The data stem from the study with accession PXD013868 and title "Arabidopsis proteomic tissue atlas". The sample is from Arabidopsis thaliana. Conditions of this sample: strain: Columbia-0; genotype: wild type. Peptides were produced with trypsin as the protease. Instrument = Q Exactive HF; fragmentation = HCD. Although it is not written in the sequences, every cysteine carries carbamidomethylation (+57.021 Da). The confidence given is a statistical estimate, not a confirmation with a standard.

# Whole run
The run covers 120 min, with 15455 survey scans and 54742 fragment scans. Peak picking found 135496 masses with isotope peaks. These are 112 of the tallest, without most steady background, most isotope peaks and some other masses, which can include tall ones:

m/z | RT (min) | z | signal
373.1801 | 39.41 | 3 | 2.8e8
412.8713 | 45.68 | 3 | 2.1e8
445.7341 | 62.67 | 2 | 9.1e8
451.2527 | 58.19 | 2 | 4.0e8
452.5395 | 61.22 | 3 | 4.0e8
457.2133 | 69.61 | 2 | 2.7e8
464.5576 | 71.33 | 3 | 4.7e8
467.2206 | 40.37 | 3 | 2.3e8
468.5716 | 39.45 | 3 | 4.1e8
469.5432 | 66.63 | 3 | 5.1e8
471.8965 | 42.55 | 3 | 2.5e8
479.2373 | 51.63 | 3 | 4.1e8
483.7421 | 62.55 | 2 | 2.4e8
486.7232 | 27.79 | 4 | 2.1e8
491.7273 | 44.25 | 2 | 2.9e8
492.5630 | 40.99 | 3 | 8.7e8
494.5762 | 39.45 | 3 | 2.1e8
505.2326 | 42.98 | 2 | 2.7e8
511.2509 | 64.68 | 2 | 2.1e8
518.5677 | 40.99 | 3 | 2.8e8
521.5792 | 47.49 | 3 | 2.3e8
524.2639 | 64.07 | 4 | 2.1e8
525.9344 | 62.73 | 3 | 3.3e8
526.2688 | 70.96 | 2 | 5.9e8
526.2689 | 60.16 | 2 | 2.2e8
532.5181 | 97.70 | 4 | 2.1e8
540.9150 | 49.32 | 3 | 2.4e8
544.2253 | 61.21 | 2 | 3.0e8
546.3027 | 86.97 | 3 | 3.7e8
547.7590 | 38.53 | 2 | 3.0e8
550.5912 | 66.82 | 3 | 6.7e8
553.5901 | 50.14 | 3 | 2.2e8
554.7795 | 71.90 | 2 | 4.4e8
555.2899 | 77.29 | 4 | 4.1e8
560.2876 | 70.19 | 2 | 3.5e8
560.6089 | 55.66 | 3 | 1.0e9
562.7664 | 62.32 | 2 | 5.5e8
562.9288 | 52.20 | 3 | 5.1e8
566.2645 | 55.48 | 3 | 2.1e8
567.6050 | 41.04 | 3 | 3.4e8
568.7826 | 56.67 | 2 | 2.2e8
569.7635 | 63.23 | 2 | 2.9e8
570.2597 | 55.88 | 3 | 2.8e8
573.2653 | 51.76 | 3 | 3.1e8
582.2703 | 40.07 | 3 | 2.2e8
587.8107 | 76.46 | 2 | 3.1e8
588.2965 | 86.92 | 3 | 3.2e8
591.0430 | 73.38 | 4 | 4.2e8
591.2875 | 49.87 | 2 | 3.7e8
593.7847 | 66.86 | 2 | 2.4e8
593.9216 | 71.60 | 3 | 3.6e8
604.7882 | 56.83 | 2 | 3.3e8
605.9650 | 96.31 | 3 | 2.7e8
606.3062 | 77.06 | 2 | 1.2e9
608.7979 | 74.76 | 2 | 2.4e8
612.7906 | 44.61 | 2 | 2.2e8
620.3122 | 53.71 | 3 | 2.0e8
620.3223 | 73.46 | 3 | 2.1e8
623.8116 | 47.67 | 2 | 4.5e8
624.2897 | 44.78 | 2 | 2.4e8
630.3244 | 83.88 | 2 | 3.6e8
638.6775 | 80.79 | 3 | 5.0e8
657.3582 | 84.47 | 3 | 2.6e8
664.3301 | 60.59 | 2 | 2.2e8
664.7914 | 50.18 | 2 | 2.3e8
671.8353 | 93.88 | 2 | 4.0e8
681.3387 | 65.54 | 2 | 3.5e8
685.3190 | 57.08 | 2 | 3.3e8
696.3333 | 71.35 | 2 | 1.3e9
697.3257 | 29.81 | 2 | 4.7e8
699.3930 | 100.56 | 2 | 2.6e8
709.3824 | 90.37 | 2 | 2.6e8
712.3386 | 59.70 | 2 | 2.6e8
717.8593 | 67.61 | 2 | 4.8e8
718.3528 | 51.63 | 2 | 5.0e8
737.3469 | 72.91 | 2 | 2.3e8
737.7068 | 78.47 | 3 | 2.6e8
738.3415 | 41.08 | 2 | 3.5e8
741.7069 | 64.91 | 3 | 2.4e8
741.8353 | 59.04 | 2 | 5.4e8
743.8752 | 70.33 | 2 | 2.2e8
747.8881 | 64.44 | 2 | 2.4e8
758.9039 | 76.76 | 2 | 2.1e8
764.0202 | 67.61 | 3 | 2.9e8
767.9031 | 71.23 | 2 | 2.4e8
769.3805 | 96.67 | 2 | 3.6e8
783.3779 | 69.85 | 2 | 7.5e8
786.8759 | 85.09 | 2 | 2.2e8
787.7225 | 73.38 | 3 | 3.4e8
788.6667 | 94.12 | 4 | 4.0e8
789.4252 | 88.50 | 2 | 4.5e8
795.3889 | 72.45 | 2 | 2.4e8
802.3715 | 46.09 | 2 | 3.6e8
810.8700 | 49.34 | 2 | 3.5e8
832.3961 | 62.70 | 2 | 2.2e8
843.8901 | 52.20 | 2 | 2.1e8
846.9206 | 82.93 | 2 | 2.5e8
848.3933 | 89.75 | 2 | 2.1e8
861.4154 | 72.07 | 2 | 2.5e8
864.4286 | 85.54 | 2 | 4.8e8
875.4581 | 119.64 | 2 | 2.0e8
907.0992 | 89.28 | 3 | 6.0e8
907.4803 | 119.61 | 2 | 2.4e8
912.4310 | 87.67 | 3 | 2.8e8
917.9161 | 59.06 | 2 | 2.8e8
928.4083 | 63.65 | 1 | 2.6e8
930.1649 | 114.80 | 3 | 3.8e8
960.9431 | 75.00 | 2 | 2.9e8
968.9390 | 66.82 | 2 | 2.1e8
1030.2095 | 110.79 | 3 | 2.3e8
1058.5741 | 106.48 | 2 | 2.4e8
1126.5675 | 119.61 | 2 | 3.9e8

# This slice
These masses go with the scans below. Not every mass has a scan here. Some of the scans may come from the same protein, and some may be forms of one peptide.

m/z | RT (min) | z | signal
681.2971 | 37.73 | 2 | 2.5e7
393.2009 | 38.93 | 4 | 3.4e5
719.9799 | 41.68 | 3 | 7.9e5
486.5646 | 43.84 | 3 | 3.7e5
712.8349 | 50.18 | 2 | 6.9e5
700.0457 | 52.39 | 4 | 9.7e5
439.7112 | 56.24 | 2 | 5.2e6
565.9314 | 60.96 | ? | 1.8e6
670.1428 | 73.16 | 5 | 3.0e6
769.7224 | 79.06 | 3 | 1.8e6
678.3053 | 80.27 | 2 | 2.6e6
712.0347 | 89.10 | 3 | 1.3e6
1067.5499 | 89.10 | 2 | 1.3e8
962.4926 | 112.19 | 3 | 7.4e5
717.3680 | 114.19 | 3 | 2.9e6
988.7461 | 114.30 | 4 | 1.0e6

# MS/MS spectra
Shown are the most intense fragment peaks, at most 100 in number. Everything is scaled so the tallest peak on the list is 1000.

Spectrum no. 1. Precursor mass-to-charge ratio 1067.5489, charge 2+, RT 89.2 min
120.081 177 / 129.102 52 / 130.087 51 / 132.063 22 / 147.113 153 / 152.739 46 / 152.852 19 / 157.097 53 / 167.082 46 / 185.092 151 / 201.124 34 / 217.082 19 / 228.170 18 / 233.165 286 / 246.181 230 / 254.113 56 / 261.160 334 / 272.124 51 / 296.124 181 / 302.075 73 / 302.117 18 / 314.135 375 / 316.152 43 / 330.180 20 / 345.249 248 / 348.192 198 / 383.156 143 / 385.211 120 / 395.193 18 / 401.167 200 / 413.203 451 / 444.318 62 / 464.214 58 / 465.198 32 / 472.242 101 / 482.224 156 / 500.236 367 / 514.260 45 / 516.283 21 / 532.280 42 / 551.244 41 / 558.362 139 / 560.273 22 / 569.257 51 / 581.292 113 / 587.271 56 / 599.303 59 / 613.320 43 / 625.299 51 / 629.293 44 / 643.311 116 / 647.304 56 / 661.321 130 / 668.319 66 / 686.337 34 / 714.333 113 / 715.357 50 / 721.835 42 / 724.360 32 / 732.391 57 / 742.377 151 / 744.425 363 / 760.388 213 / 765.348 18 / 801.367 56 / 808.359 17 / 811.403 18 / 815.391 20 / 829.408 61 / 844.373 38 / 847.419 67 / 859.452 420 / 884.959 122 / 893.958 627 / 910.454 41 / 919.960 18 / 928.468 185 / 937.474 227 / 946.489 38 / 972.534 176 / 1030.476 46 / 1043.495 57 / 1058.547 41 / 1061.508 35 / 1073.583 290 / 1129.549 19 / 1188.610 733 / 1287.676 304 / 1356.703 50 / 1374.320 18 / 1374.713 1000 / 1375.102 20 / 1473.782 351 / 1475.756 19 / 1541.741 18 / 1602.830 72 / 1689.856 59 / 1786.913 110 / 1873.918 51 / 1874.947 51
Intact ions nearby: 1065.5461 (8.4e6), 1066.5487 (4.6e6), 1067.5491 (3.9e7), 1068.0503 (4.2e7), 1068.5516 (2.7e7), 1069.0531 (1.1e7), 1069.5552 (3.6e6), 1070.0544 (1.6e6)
Proposed sequence: FLSPSEVSVDTIDGENVVVK
ID confidence: 99%
Competing matches: n/a
Protein: Dihydrolipoyl dehydrogenase 2, mitochondrial (LPD2, Q9M5K2)
Fragment ions:
imm. F: 120.08
y1-H2O+: 129.10
y1-NH3+: 130.09
y1+: 147.11
internal SP-CO: 157.10
internal SP-H2O: 167.08
internal SP: 185.09
internal LS: 201.12
internal SE: 217.08
y2-H2O+: 228.17
a2+: 233.17
y2+: 246.18
internal SPS-H2O: 254.11
b2+: 261.16
internal SPS: 272.12
internal PSE-H2O: 296.12
internal PSE: 314.14
internal SEV: 316.15
b3-H2O+: 330.18
y3+: 345.25
b3+: 348.19
internal LSPS: 385.21
internal SPSE: 401.17
internal PSEV: 413.20
y4+: 444.32
internal PSEVS: 500.24
b5+: 532.28
y5+: 558.36
internal PSEVSV: 599.30
b6-H2O+: 643.31
b6+: 661.32
a7+: 732.39
b7-H2O+: 742.38
y7+: 744.43
b7+: 760.39
b8-H2O+: 829.41
b8+: 847.42
y8+: 859.45
y17-H2O++: 884.96
y17++: 893.96
y18++: 937.47
b9+: 946.49
y9+: 972.53
b10-H2O+: 1043.50
precursor-H2O++: 1058.55
b10+: 1061.51
y10+: 1073.58
y11+: 1188.61
y12+: 1287.68
y13-H2O+: 1356.70
y13+: 1374.71
y14+: 1473.78
y15+: 1602.83
y16+: 1689.86
y17+: 1786.91

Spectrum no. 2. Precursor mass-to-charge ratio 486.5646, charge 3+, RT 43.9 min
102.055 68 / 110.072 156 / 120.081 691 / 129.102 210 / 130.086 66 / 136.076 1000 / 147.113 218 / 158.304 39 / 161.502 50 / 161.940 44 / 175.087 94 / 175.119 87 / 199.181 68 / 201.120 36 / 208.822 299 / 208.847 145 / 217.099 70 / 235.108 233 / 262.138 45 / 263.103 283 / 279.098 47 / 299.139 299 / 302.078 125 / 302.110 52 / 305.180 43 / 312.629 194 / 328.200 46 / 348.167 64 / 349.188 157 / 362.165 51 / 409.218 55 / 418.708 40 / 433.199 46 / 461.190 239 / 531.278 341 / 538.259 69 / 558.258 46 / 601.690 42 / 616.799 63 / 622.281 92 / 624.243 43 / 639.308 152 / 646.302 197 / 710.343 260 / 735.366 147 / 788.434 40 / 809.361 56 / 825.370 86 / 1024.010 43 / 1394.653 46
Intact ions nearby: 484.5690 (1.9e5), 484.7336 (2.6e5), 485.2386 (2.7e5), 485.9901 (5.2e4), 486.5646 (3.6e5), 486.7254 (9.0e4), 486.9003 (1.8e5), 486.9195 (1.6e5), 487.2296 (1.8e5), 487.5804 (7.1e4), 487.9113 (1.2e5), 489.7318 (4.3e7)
Proposed sequence: HEGHYVIASDW(+15.99)K
ID confidence: 90%
Competing matches: n/a
Protein: GDP-mannose 3,5-epimerase (At5g28840, Q93VR3)
Fragment ions:
imm. E: 102.06
imm. H: 110.07
y1-H2O+: 129.10
y1-NH3+: 130.09
imm. Y: 136.08
y1+: 147.11
b5++: 312.63
y2+: 349.19
b6++: 362.17
b7++: 418.71
b4+: 461.19
y5+: 622.28
y6+: 735.37

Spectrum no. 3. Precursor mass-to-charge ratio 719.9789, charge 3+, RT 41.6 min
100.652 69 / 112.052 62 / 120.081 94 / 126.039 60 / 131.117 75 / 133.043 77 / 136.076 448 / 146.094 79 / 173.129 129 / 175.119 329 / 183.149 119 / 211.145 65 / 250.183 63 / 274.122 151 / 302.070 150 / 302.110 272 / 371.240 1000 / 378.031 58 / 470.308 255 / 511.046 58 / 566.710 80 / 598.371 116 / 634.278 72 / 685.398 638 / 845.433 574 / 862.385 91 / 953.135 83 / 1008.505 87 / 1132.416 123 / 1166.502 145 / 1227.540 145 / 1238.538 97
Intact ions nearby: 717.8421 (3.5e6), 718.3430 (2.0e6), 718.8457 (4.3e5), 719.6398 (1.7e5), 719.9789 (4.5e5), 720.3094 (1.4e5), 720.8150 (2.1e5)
Proposed sequence: QQKEEEM(+15.99)DDYCSQVPVR at M+1
ID confidence: 98%
Competing matches: n/a
Protein: Phospholipase SGR2 (SGR2, Q8W5R2)
Fragment ions:
imm. C(cam): 133.04
imm. Y: 136.08
y1+: 175.12
y3+: 371.24
y4+: 470.31
b9-NH3++: 566.71
y5+: 598.37
y6+: 685.40
y7+: 845.43
y8+: 1008.51
b9-NH3+: 1132.42
y10+: 1238.54

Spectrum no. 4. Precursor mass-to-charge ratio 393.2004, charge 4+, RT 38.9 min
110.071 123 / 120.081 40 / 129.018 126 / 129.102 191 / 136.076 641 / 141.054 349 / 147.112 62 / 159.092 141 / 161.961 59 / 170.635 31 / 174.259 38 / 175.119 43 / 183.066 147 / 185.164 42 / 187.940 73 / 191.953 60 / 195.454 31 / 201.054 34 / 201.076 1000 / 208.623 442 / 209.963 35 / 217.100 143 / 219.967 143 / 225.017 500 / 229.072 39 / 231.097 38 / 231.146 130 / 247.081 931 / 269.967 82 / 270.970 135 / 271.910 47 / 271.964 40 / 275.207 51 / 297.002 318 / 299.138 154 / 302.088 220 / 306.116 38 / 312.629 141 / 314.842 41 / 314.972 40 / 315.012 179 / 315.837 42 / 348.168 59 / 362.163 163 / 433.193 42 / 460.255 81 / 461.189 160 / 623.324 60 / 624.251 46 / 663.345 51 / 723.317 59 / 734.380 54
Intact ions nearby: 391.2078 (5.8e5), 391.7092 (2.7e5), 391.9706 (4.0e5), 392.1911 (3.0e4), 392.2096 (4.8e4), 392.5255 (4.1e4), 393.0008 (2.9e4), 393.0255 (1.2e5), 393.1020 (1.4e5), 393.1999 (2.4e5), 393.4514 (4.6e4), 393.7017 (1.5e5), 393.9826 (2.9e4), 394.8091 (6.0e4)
Against scan 2, this peptide measures about 112.10 Da heavier. The peaks in common include that scan's b4+, b5++, b6++ and y1+. Moved by the same mass: scan 2's y5+ to 734.38 (y6+ here).
Proposed sequence: HEGHYVIASDWKK
ID confidence: 99%
Competing matches: n/a
Protein: GDP-mannose 3,5-epimerase (At5g28840, Q93VR3)
Fragment ions:
imm. H: 110.07
y1-H2O+: 129.10
imm. Y: 136.08
y1+: 147.11
imm. W: 159.09
b4++: 231.10
y3++: 231.15
y2+: 275.21
b3-H2O+: 306.12
b5++: 312.63
b6++: 362.16
a4+: 433.19
b4+: 461.19
b5+: 624.25
y5+: 663.35
b6+: 723.32
y6+: 734.38

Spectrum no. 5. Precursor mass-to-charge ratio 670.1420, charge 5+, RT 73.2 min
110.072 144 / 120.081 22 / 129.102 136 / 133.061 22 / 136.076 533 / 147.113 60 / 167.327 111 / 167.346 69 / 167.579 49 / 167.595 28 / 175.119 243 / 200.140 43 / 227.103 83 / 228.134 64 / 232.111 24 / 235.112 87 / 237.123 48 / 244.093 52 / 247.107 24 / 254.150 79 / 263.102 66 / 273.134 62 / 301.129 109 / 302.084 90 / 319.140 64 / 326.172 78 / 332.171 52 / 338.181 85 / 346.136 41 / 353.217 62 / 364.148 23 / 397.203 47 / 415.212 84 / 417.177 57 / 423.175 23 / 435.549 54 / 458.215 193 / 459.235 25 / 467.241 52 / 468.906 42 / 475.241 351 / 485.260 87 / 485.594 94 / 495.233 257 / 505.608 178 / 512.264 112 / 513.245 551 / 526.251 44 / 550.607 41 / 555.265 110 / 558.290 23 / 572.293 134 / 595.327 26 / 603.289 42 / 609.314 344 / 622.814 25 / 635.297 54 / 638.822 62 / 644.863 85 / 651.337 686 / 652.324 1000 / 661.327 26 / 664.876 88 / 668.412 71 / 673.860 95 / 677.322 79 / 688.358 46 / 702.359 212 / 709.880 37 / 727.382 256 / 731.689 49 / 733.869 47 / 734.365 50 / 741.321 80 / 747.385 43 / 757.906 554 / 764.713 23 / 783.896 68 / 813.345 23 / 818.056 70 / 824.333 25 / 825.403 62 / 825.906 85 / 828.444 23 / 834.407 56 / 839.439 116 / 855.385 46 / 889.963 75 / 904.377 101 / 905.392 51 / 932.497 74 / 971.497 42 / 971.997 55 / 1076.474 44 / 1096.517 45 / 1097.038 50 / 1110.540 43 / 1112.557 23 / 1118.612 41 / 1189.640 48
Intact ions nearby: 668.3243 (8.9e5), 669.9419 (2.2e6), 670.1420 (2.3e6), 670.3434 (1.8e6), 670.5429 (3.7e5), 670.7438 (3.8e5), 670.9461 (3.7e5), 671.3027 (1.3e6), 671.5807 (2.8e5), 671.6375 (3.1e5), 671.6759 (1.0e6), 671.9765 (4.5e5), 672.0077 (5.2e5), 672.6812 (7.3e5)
Proposed sequence: HGHVDYDKVPGVVYTYPEVASVGKTEEQLK at M+2
ID confidence: 90%
Competing matches: n/a
Protein: Dihydrolipoyl dehydrogenase 2, mitochondrial (LPD2, Q9M5K2)
Fragment ions:
imm. H: 110.07
y1-H2O+: 129.10
imm. Y: 136.08
y1+: 147.11
internal VPG: 254.15
internal PEV: 326.17
internal VPGV: 353.22
b12+++: 435.55
y14+++: 505.61
b9++: 526.25
y11++: 595.33
b11++: 603.29
y12++: 644.86
b13++: 702.36
y6+: 747.39
y14++: 757.91
b14++: 783.90
b7+: 824.33
b15-H2O++: 825.40
b15-NH3++: 825.91
b15++: 834.41
y15++: 839.44
y16++: 889.96
y8+: 932.50
y17++: 971.50
y17++ M+1: 972.00
y10+: 1118.61
y11+: 1189.64

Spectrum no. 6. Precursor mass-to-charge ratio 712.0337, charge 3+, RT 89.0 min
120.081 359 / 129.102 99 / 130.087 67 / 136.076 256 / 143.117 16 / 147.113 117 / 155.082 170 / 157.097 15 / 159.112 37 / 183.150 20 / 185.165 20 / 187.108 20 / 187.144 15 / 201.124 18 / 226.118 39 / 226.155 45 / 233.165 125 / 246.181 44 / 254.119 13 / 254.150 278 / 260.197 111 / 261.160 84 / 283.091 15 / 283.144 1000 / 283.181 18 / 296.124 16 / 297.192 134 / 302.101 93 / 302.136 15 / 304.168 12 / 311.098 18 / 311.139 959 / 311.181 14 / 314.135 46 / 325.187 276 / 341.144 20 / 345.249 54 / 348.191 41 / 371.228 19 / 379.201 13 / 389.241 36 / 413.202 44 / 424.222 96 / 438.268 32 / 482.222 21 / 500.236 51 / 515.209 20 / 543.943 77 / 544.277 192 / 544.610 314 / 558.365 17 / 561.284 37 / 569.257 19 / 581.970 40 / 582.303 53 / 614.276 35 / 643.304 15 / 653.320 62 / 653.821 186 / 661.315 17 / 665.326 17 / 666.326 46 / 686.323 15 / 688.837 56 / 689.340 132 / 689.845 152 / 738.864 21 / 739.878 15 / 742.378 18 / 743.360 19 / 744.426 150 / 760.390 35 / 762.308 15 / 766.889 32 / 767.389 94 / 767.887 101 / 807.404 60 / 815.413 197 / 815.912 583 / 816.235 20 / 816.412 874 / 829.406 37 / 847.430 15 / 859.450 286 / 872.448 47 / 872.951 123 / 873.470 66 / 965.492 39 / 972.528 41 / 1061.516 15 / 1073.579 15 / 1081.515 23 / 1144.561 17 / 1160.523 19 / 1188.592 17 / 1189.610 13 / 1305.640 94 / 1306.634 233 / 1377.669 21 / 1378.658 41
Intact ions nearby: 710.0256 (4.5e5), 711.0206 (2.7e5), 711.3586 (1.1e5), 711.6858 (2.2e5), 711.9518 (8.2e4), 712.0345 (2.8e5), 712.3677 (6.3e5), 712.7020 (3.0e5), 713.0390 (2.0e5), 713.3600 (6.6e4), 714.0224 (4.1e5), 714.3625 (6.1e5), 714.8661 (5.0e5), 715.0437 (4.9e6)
Same neutral mass as scan 1, in a different charge state and at about the same time. Shared peaks include that scan's y2+, y3+, y5+, y7+, y8+, y9+, y10+ and y11+.
Proposed sequence: FLSPSEVSVDTIDGENVVVK
ID confidence: 99%
Competing matches: n/a
Protein: Dihydrolipoyl dehydrogenase 2, mitochondrial (LPD2, Q9M5K2)
Fragment ions:
imm. F: 120.08
y1-H2O+: 129.10
y1-NH3+: 130.09
y1+: 147.11
a2+: 233.17
y2+: 246.18
b2+: 261.16
y3+: 345.25
b3+: 348.19
y5+: 558.37
b6-H2O+: 643.30
b6+: 661.32
b7-H2O+: 742.38
y7+: 744.43
b7+: 760.39
b8-H2O+: 829.41
b8+: 847.43
y8+: 859.45
y9+: 972.53
b10+: 1061.52
y10+: 1073.58
b11-H2O+: 1144.56
y11+: 1188.59

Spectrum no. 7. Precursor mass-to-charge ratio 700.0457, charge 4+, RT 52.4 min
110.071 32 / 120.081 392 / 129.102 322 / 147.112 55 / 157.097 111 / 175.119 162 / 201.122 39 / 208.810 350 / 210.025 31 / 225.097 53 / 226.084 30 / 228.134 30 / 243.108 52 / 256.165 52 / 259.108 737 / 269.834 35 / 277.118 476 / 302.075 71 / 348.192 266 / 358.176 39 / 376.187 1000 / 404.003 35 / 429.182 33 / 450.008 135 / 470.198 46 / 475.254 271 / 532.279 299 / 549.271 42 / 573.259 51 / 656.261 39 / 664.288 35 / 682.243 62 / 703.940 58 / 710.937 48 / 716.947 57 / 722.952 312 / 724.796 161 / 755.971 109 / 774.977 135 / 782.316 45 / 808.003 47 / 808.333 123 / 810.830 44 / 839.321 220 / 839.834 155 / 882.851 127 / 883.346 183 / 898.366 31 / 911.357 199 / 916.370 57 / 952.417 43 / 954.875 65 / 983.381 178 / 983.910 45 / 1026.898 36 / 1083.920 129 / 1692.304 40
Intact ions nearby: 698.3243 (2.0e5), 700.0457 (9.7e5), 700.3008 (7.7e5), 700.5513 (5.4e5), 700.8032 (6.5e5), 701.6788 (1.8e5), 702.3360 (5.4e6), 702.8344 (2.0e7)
Proposed sequence: (+42.01)-SFVVGVGGSGSGSGGDGGGSHHHDGSETDR
ID confidence: 90%
Competing matches: n/a
Protein: Homeobox-leucine zipper protein HDG11 (HDG11, Q9FX31)
Fragment ions:
imm. H: 110.07
imm. F: 120.08
internal VG-CO: 129.10
internal VG: 157.10
y1+: 175.12
internal SH: 225.10
internal VVG: 256.17
b2-H2O+: 259.11
b2+: 277.12
a3+: 348.19
b3-H2O+: 358.18
b3+: 376.19
b4+: 475.25
b5+: 532.28
y6+: 664.29
y23+++: 703.94
y24+++: 722.95
y14++: 724.80
y25+++: 755.97
y26+++: 774.98
y15++: 782.32
y27+++: 808.00
y27+++ M+1: 808.33
y16++: 810.83
y17++: 839.32
y18++: 882.85
y18++ M+1: 883.35
y8-H2O+: 898.37
y19++: 911.36
y8+: 916.37
y20++: 954.88
y21++: 983.38
y22++: 1026.90
y24++: 1083.92

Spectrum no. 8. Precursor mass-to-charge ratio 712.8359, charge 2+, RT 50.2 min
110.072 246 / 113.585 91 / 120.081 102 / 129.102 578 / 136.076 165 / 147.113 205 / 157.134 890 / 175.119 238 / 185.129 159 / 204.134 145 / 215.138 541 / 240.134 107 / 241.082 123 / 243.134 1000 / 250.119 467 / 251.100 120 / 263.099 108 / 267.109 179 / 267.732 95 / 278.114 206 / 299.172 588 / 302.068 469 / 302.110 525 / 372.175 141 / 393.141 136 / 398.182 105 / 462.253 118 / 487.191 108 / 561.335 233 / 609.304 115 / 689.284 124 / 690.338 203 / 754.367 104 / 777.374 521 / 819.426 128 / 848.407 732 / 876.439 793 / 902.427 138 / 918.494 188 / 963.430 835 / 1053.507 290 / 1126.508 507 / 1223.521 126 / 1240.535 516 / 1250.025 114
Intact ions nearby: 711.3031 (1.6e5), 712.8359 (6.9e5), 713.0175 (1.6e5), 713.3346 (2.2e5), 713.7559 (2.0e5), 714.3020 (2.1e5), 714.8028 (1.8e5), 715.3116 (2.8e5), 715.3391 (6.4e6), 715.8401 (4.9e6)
Proposed sequence: AINYDASSEDIAR
ID confidence: 99%
Competing matches: n/a
Protein: Dihydrolipoyl dehydrogenase 2, mitochondrial (LPD2, Q9M5K2) (or a close relative)
Fragment ions:
imm. Y: 136.08
a2+: 157.13
y1+: 175.12
b2+: 185.13
internal NY-CO: 250.12
internal NY: 278.11
b3+: 299.17
internal NYD: 393.14
y6+: 690.34
y7+: 777.37
y8+: 848.41
y9+: 963.43
y10+: 1126.51
y11-NH3+: 1223.52
y11+: 1240.54

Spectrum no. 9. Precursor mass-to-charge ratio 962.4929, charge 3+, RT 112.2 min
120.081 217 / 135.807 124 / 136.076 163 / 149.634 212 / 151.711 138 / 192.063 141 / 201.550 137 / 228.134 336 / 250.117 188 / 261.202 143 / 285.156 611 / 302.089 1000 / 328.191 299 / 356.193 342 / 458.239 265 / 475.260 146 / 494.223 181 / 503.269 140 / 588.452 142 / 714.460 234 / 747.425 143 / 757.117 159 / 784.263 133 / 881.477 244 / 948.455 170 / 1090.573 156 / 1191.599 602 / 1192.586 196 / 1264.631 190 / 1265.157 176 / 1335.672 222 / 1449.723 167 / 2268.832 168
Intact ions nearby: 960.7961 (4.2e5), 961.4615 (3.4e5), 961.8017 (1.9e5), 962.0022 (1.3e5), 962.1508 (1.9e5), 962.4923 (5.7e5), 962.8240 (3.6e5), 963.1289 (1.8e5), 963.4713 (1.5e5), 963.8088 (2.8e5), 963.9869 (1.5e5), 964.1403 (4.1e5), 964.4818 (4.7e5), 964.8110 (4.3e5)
Proposed sequence: LGNAFSYEQLLQATEEFNDANLIKR at M+1
ID confidence: 90%
Competing matches: n/a
Protein: Probable LRR receptor-like serine/threonine-protein kinase At2g16250 (At2g16250, C0LGK4)
Fragment ions:
imm. F: 120.08
imm. Y: 136.08
b3+: 285.16
b4+: 356.19
b5+: 503.27
y6+: 714.46
y15++: 881.48
y20++: 1191.60
y21++: 1265.16
y12+: 1449.72

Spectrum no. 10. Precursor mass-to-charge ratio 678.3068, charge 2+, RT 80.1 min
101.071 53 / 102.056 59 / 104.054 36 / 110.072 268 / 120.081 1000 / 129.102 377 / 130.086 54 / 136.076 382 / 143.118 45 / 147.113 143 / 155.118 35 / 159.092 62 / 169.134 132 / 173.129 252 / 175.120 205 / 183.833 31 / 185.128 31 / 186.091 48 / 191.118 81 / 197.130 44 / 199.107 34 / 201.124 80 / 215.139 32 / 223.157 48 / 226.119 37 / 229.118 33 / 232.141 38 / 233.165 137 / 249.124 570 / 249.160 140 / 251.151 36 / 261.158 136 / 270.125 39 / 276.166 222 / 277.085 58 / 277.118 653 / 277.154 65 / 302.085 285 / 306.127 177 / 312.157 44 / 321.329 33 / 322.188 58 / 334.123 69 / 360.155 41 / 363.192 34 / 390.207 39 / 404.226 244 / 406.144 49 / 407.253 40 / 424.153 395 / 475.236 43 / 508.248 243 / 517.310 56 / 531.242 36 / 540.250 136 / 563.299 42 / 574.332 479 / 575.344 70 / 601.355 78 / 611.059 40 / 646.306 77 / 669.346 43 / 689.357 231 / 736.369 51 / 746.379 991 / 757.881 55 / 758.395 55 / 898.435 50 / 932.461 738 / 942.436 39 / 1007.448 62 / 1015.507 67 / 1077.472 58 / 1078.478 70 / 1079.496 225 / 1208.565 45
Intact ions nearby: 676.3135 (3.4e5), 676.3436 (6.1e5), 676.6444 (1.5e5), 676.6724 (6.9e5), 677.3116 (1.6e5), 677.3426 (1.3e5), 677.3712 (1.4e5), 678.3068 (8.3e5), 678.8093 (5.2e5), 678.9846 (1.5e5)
Proposed sequence: FEM(+15.99)WGDGLQTR
ID confidence: 99%
Competing matches: n/a
Protein: GDP-mannose 3,5-epimerase (At5g28840, Q93VR3)
Fragment ions:
imm. Q: 101.07
imm. E: 102.06
imm. M: 104.05
imm. F: 120.08
imm. W: 159.09
y1+: 175.12
a2+: 249.12
y2+: 276.17
internal EM(+15.99): 277.09
b2+: 277.12
internal M(+15.99)W-CO: 306.13
internal M(+15.99)W: 334.12
b3-CH4SO+: 360.16
y3+: 404.23
b3-H2O+: 406.14
b3+: 424.15
y9-CH4SO++: 508.25
y4+: 517.31
y9-H2O++: 531.24
y9++: 540.25
y5+: 574.33
precursor-CH4SO++: 646.31
y6+: 689.36
y7+: 746.38
y8+: 932.46
y9+: 1079.50

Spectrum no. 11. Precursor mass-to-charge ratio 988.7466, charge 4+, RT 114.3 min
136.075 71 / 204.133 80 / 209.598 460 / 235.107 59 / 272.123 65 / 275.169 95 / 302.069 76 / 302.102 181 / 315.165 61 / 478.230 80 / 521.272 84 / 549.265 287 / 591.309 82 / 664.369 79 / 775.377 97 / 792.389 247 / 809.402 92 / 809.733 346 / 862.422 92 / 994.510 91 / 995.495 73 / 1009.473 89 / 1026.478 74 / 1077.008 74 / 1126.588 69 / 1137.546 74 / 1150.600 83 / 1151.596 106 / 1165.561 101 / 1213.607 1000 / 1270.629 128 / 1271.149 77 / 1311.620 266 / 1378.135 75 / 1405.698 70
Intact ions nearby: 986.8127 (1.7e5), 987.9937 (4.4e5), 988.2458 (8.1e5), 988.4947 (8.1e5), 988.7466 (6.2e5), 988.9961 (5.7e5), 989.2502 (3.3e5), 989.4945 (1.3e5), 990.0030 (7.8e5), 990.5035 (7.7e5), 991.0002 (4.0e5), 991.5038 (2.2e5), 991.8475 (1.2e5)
Proposed sequence: FSTNVSGVYAIGDVIPGPMLAHKAEEDGVACVEFIAGK at M+3
ID confidence: 90%
Competing matches: n/a
Protein: Dihydrolipoyl dehydrogenase 2, mitochondrial (LPD2, Q9M5K2)
Fragment ions:
imm. Y: 136.08
y2+: 204.13
b2+: 235.11
internal GDV: 272.12
y3+: 275.17
internal TNV: 315.17
a5+: 521.27
b5+: 549.27
y6+: 664.37
b8-NH3+: 775.38
b8+: 792.39
y23+++: 809.40
y23+++ M+1: 809.73
y9+: 994.51
b10-NH3+: 1009.47
b10+: 1026.48
y11+: 1150.60
y11+ M+1: 1151.60
b24++: 1213.61
b13+: 1311.62
y27++: 1405.70

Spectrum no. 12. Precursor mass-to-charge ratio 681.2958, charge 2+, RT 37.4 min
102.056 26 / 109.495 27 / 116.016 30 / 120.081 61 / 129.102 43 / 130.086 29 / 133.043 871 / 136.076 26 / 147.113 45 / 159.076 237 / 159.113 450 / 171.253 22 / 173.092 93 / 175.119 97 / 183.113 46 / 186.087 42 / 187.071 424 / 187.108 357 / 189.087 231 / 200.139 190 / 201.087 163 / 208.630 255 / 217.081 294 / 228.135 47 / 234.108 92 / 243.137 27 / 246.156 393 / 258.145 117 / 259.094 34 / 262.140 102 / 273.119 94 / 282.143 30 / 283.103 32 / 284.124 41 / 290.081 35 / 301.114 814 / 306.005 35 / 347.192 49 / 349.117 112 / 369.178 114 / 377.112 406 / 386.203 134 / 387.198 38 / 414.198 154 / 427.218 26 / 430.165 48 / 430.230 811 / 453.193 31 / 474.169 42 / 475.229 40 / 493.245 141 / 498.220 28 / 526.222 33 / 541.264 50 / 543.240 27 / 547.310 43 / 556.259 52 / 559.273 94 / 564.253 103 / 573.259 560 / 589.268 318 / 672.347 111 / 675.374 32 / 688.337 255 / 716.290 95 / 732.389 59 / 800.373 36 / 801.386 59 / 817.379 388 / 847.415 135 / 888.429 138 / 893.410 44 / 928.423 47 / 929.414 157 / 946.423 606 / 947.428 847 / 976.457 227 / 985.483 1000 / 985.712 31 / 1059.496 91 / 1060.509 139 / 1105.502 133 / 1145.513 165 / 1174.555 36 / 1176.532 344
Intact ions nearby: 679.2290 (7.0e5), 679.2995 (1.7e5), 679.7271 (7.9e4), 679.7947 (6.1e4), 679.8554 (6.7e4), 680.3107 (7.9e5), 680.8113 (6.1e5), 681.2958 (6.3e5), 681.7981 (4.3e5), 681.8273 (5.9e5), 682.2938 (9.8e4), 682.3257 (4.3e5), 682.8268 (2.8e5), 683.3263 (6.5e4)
Proposed sequence: SECPSELEPADK
ID confidence: 99%
Competing matches: n/a
Protein: Plant UBX domain-containing protein 5 (PUX5, Q7Y175)
Fragment ions:
imm. E: 102.06
y1-H2O+: 129.10
y1-NH3+: 130.09
imm. C(cam): 133.04
y1+: 147.11
a2+: 189.09
b2+: 217.08
y2+: 262.14
internal PAD: 284.12
a3+: 349.12
b3+: 377.11
internal PSEL: 427.22
y4+: 430.23
b4+: 474.17
y9++: 493.25
y5-H2O+: 541.26
internal PSELE: 556.26
y5+: 559.27
y10-H2O++: 564.25
y10++: 573.26
y8+: 888.43
y9+: 985.48
y10+: 1145.51
Likely also present: DANIEEVNNDAR, 2+, precursor 680.31. Ions: y1+ 175.12, b2+ 187.07, y2+ 246.16, b3+ 301.11, b4+ 414.20, y4+ 475.23, b5+ 543.24, y5+ 589.27, y6+ 688.34, y7+ 817.38, y8+ 946.42

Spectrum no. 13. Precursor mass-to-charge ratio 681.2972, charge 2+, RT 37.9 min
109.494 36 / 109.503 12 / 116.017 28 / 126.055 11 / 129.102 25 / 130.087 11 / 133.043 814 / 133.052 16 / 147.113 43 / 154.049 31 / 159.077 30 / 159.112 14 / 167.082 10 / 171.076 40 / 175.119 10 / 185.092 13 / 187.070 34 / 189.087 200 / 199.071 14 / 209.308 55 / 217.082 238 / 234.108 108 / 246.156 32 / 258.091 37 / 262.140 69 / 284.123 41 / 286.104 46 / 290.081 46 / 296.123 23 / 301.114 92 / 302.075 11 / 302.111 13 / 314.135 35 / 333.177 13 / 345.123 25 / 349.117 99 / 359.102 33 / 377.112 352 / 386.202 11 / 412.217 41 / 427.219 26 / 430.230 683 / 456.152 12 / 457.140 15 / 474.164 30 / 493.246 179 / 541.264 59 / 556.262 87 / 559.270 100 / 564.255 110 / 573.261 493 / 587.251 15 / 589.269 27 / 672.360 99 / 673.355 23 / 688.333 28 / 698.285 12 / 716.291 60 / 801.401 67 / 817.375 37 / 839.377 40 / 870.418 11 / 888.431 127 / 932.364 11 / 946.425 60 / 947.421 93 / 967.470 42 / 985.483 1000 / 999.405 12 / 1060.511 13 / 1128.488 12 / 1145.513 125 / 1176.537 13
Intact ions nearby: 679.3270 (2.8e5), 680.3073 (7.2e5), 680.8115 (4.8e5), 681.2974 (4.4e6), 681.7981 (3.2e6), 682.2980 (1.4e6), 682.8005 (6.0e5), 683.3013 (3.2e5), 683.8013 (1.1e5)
The same precursor as scan 12. Shared peaks include scan 12's y2+, y4+, y5+, y8+, y9+, y9++, y10+ and y10++.
Proposed sequence: SECPSELEPADK
ID confidence: 99%
Competing matches: n/a
Protein: Plant UBX domain-containing protein 5 (PUX5, Q7Y175)
Fragment ions:
y1-H2O+: 129.10
y1-NH3+: 130.09
imm. C(cam): 133.04
y1+: 147.11
internal PS-H2O: 167.08
internal PS: 185.09
a2+: 189.09
b2-H2O+: 199.07
b2+: 217.08
internal CP: 258.09
y2+: 262.14
internal PAD: 284.12
internal EC: 290.08
internal PSE-H2O: 296.12
internal PSE: 314.14
y3+: 333.18
internal CPS: 345.12
a3+: 349.12
b3-H2O+: 359.10
b3+: 377.11
y4-H2O+: 412.22
internal PSEL: 427.22
y4+: 430.23
b4-H2O+: 456.15
b4+: 474.16
y9++: 493.25
y5-H2O+: 541.26
internal PSELE: 556.26
y5+: 559.27
y10-H2O++: 564.26
y10++: 573.26
y6+: 672.36
y7+: 801.40
y8-H2O+: 870.42
y8+: 888.43
b8+: 932.36
y9-H2O+: 967.47
y9+: 985.48
y10-NH3+: 1128.49
y10+: 1145.51
Likely also present: DANIEEVNNDAR, 2+, precursor 680.31. Ions: y1+ 175.12, b2+ 187.07, y2+ 246.16, b3+ 301.11, y5+ 589.27, y6+ 688.33, y7+ 817.38, y8+ 946.43

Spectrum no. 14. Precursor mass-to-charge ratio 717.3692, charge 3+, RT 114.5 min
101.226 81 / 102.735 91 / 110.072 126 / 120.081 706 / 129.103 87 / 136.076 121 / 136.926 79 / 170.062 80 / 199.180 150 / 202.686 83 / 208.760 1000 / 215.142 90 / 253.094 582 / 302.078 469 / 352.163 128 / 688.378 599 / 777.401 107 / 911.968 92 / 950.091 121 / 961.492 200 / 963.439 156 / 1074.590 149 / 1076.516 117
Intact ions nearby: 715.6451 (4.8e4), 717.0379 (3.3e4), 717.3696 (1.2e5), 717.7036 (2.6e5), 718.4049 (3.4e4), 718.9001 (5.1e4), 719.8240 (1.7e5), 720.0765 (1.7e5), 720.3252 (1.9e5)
Proposed sequence: SGLKEIFDAIICDPPYGVR
ID confidence: 60%
Competing matches: something else (confidence 40%)
Protein: tRNA (guanine(10)-N(2))-methyltransferase (At3g26410, A0A5S9XFT6), if the peptide is right
Fragment ions:
imm. F: 120.08
imm. Y: 136.08
y6+: 688.38
b9+: 961.49
y8+: 963.44
b10+: 1074.59
y9+: 1076.52

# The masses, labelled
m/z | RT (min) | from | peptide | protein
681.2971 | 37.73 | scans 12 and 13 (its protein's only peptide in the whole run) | SECPSELEPADK | PUX5 (rests on one peptide)
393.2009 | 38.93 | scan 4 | HEGHYVIASDWKK | At5g28840
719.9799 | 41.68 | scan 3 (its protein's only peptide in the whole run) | QQKEEEM(+15.99)DDYCSQVPVR at M+1 | SGR2 (rests on one peptide)
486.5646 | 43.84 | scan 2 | HEGHYVIASDW(+15.99)K | At5g28840
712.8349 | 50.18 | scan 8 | AINYDASSEDIAR | LPD2 (or a close relative)
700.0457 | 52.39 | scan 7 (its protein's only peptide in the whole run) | (+42.01)-SFVVGVGGSGSGSGGDGGGSHHHDGSETDR | HDG11 (rests on one peptide)
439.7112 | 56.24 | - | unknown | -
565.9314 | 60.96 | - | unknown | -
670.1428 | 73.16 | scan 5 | HGHVDYDKVPGVVYTYPEVASVGKTEEQLK at M+2 | LPD2
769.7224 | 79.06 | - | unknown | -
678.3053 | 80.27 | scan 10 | FEM(+15.99)WGDGLQTR | At5g28840
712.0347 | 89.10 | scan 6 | FLSPSEVSVDTIDGENVVVK | LPD2
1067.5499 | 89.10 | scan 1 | FLSPSEVSVDTIDGENVVVK | LPD2
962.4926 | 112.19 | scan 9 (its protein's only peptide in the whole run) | LGNAFSYEQLLQATEEFNDANLIKR at M+1 | At2g16250 (rests on one peptide)
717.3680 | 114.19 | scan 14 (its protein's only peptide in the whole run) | SGLKEIFDAIICDPPYGVR (uncertain) | tRNA (guanine(10)-N(2))-methyltransferase (A0A5S9XFT6), if the peptide is right (rests on one peptide)
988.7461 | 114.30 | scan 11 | FSTNVSGVYAIGDVIPGPMLAHKAEEDGVACVEFIAGK at M+3 | LPD2

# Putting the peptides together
- Scans 1, 5, 6, 8 and 11: 4 peptides of Dihydrolipoyl dehydrogenase 2, mitochondrial (LPD2, Q9M5K2). These scans cover residues 157-176, 342-409 and 469-481 of its 507 residues. 1 of the peptides could also come from a close relative.
- Scans 2, 4 and 10: 3 peptides of GDP-mannose 3,5-epimerase (At5g28840, Q93VR3). These scans cover residues 49-61 and 233-243 of its 377 residues.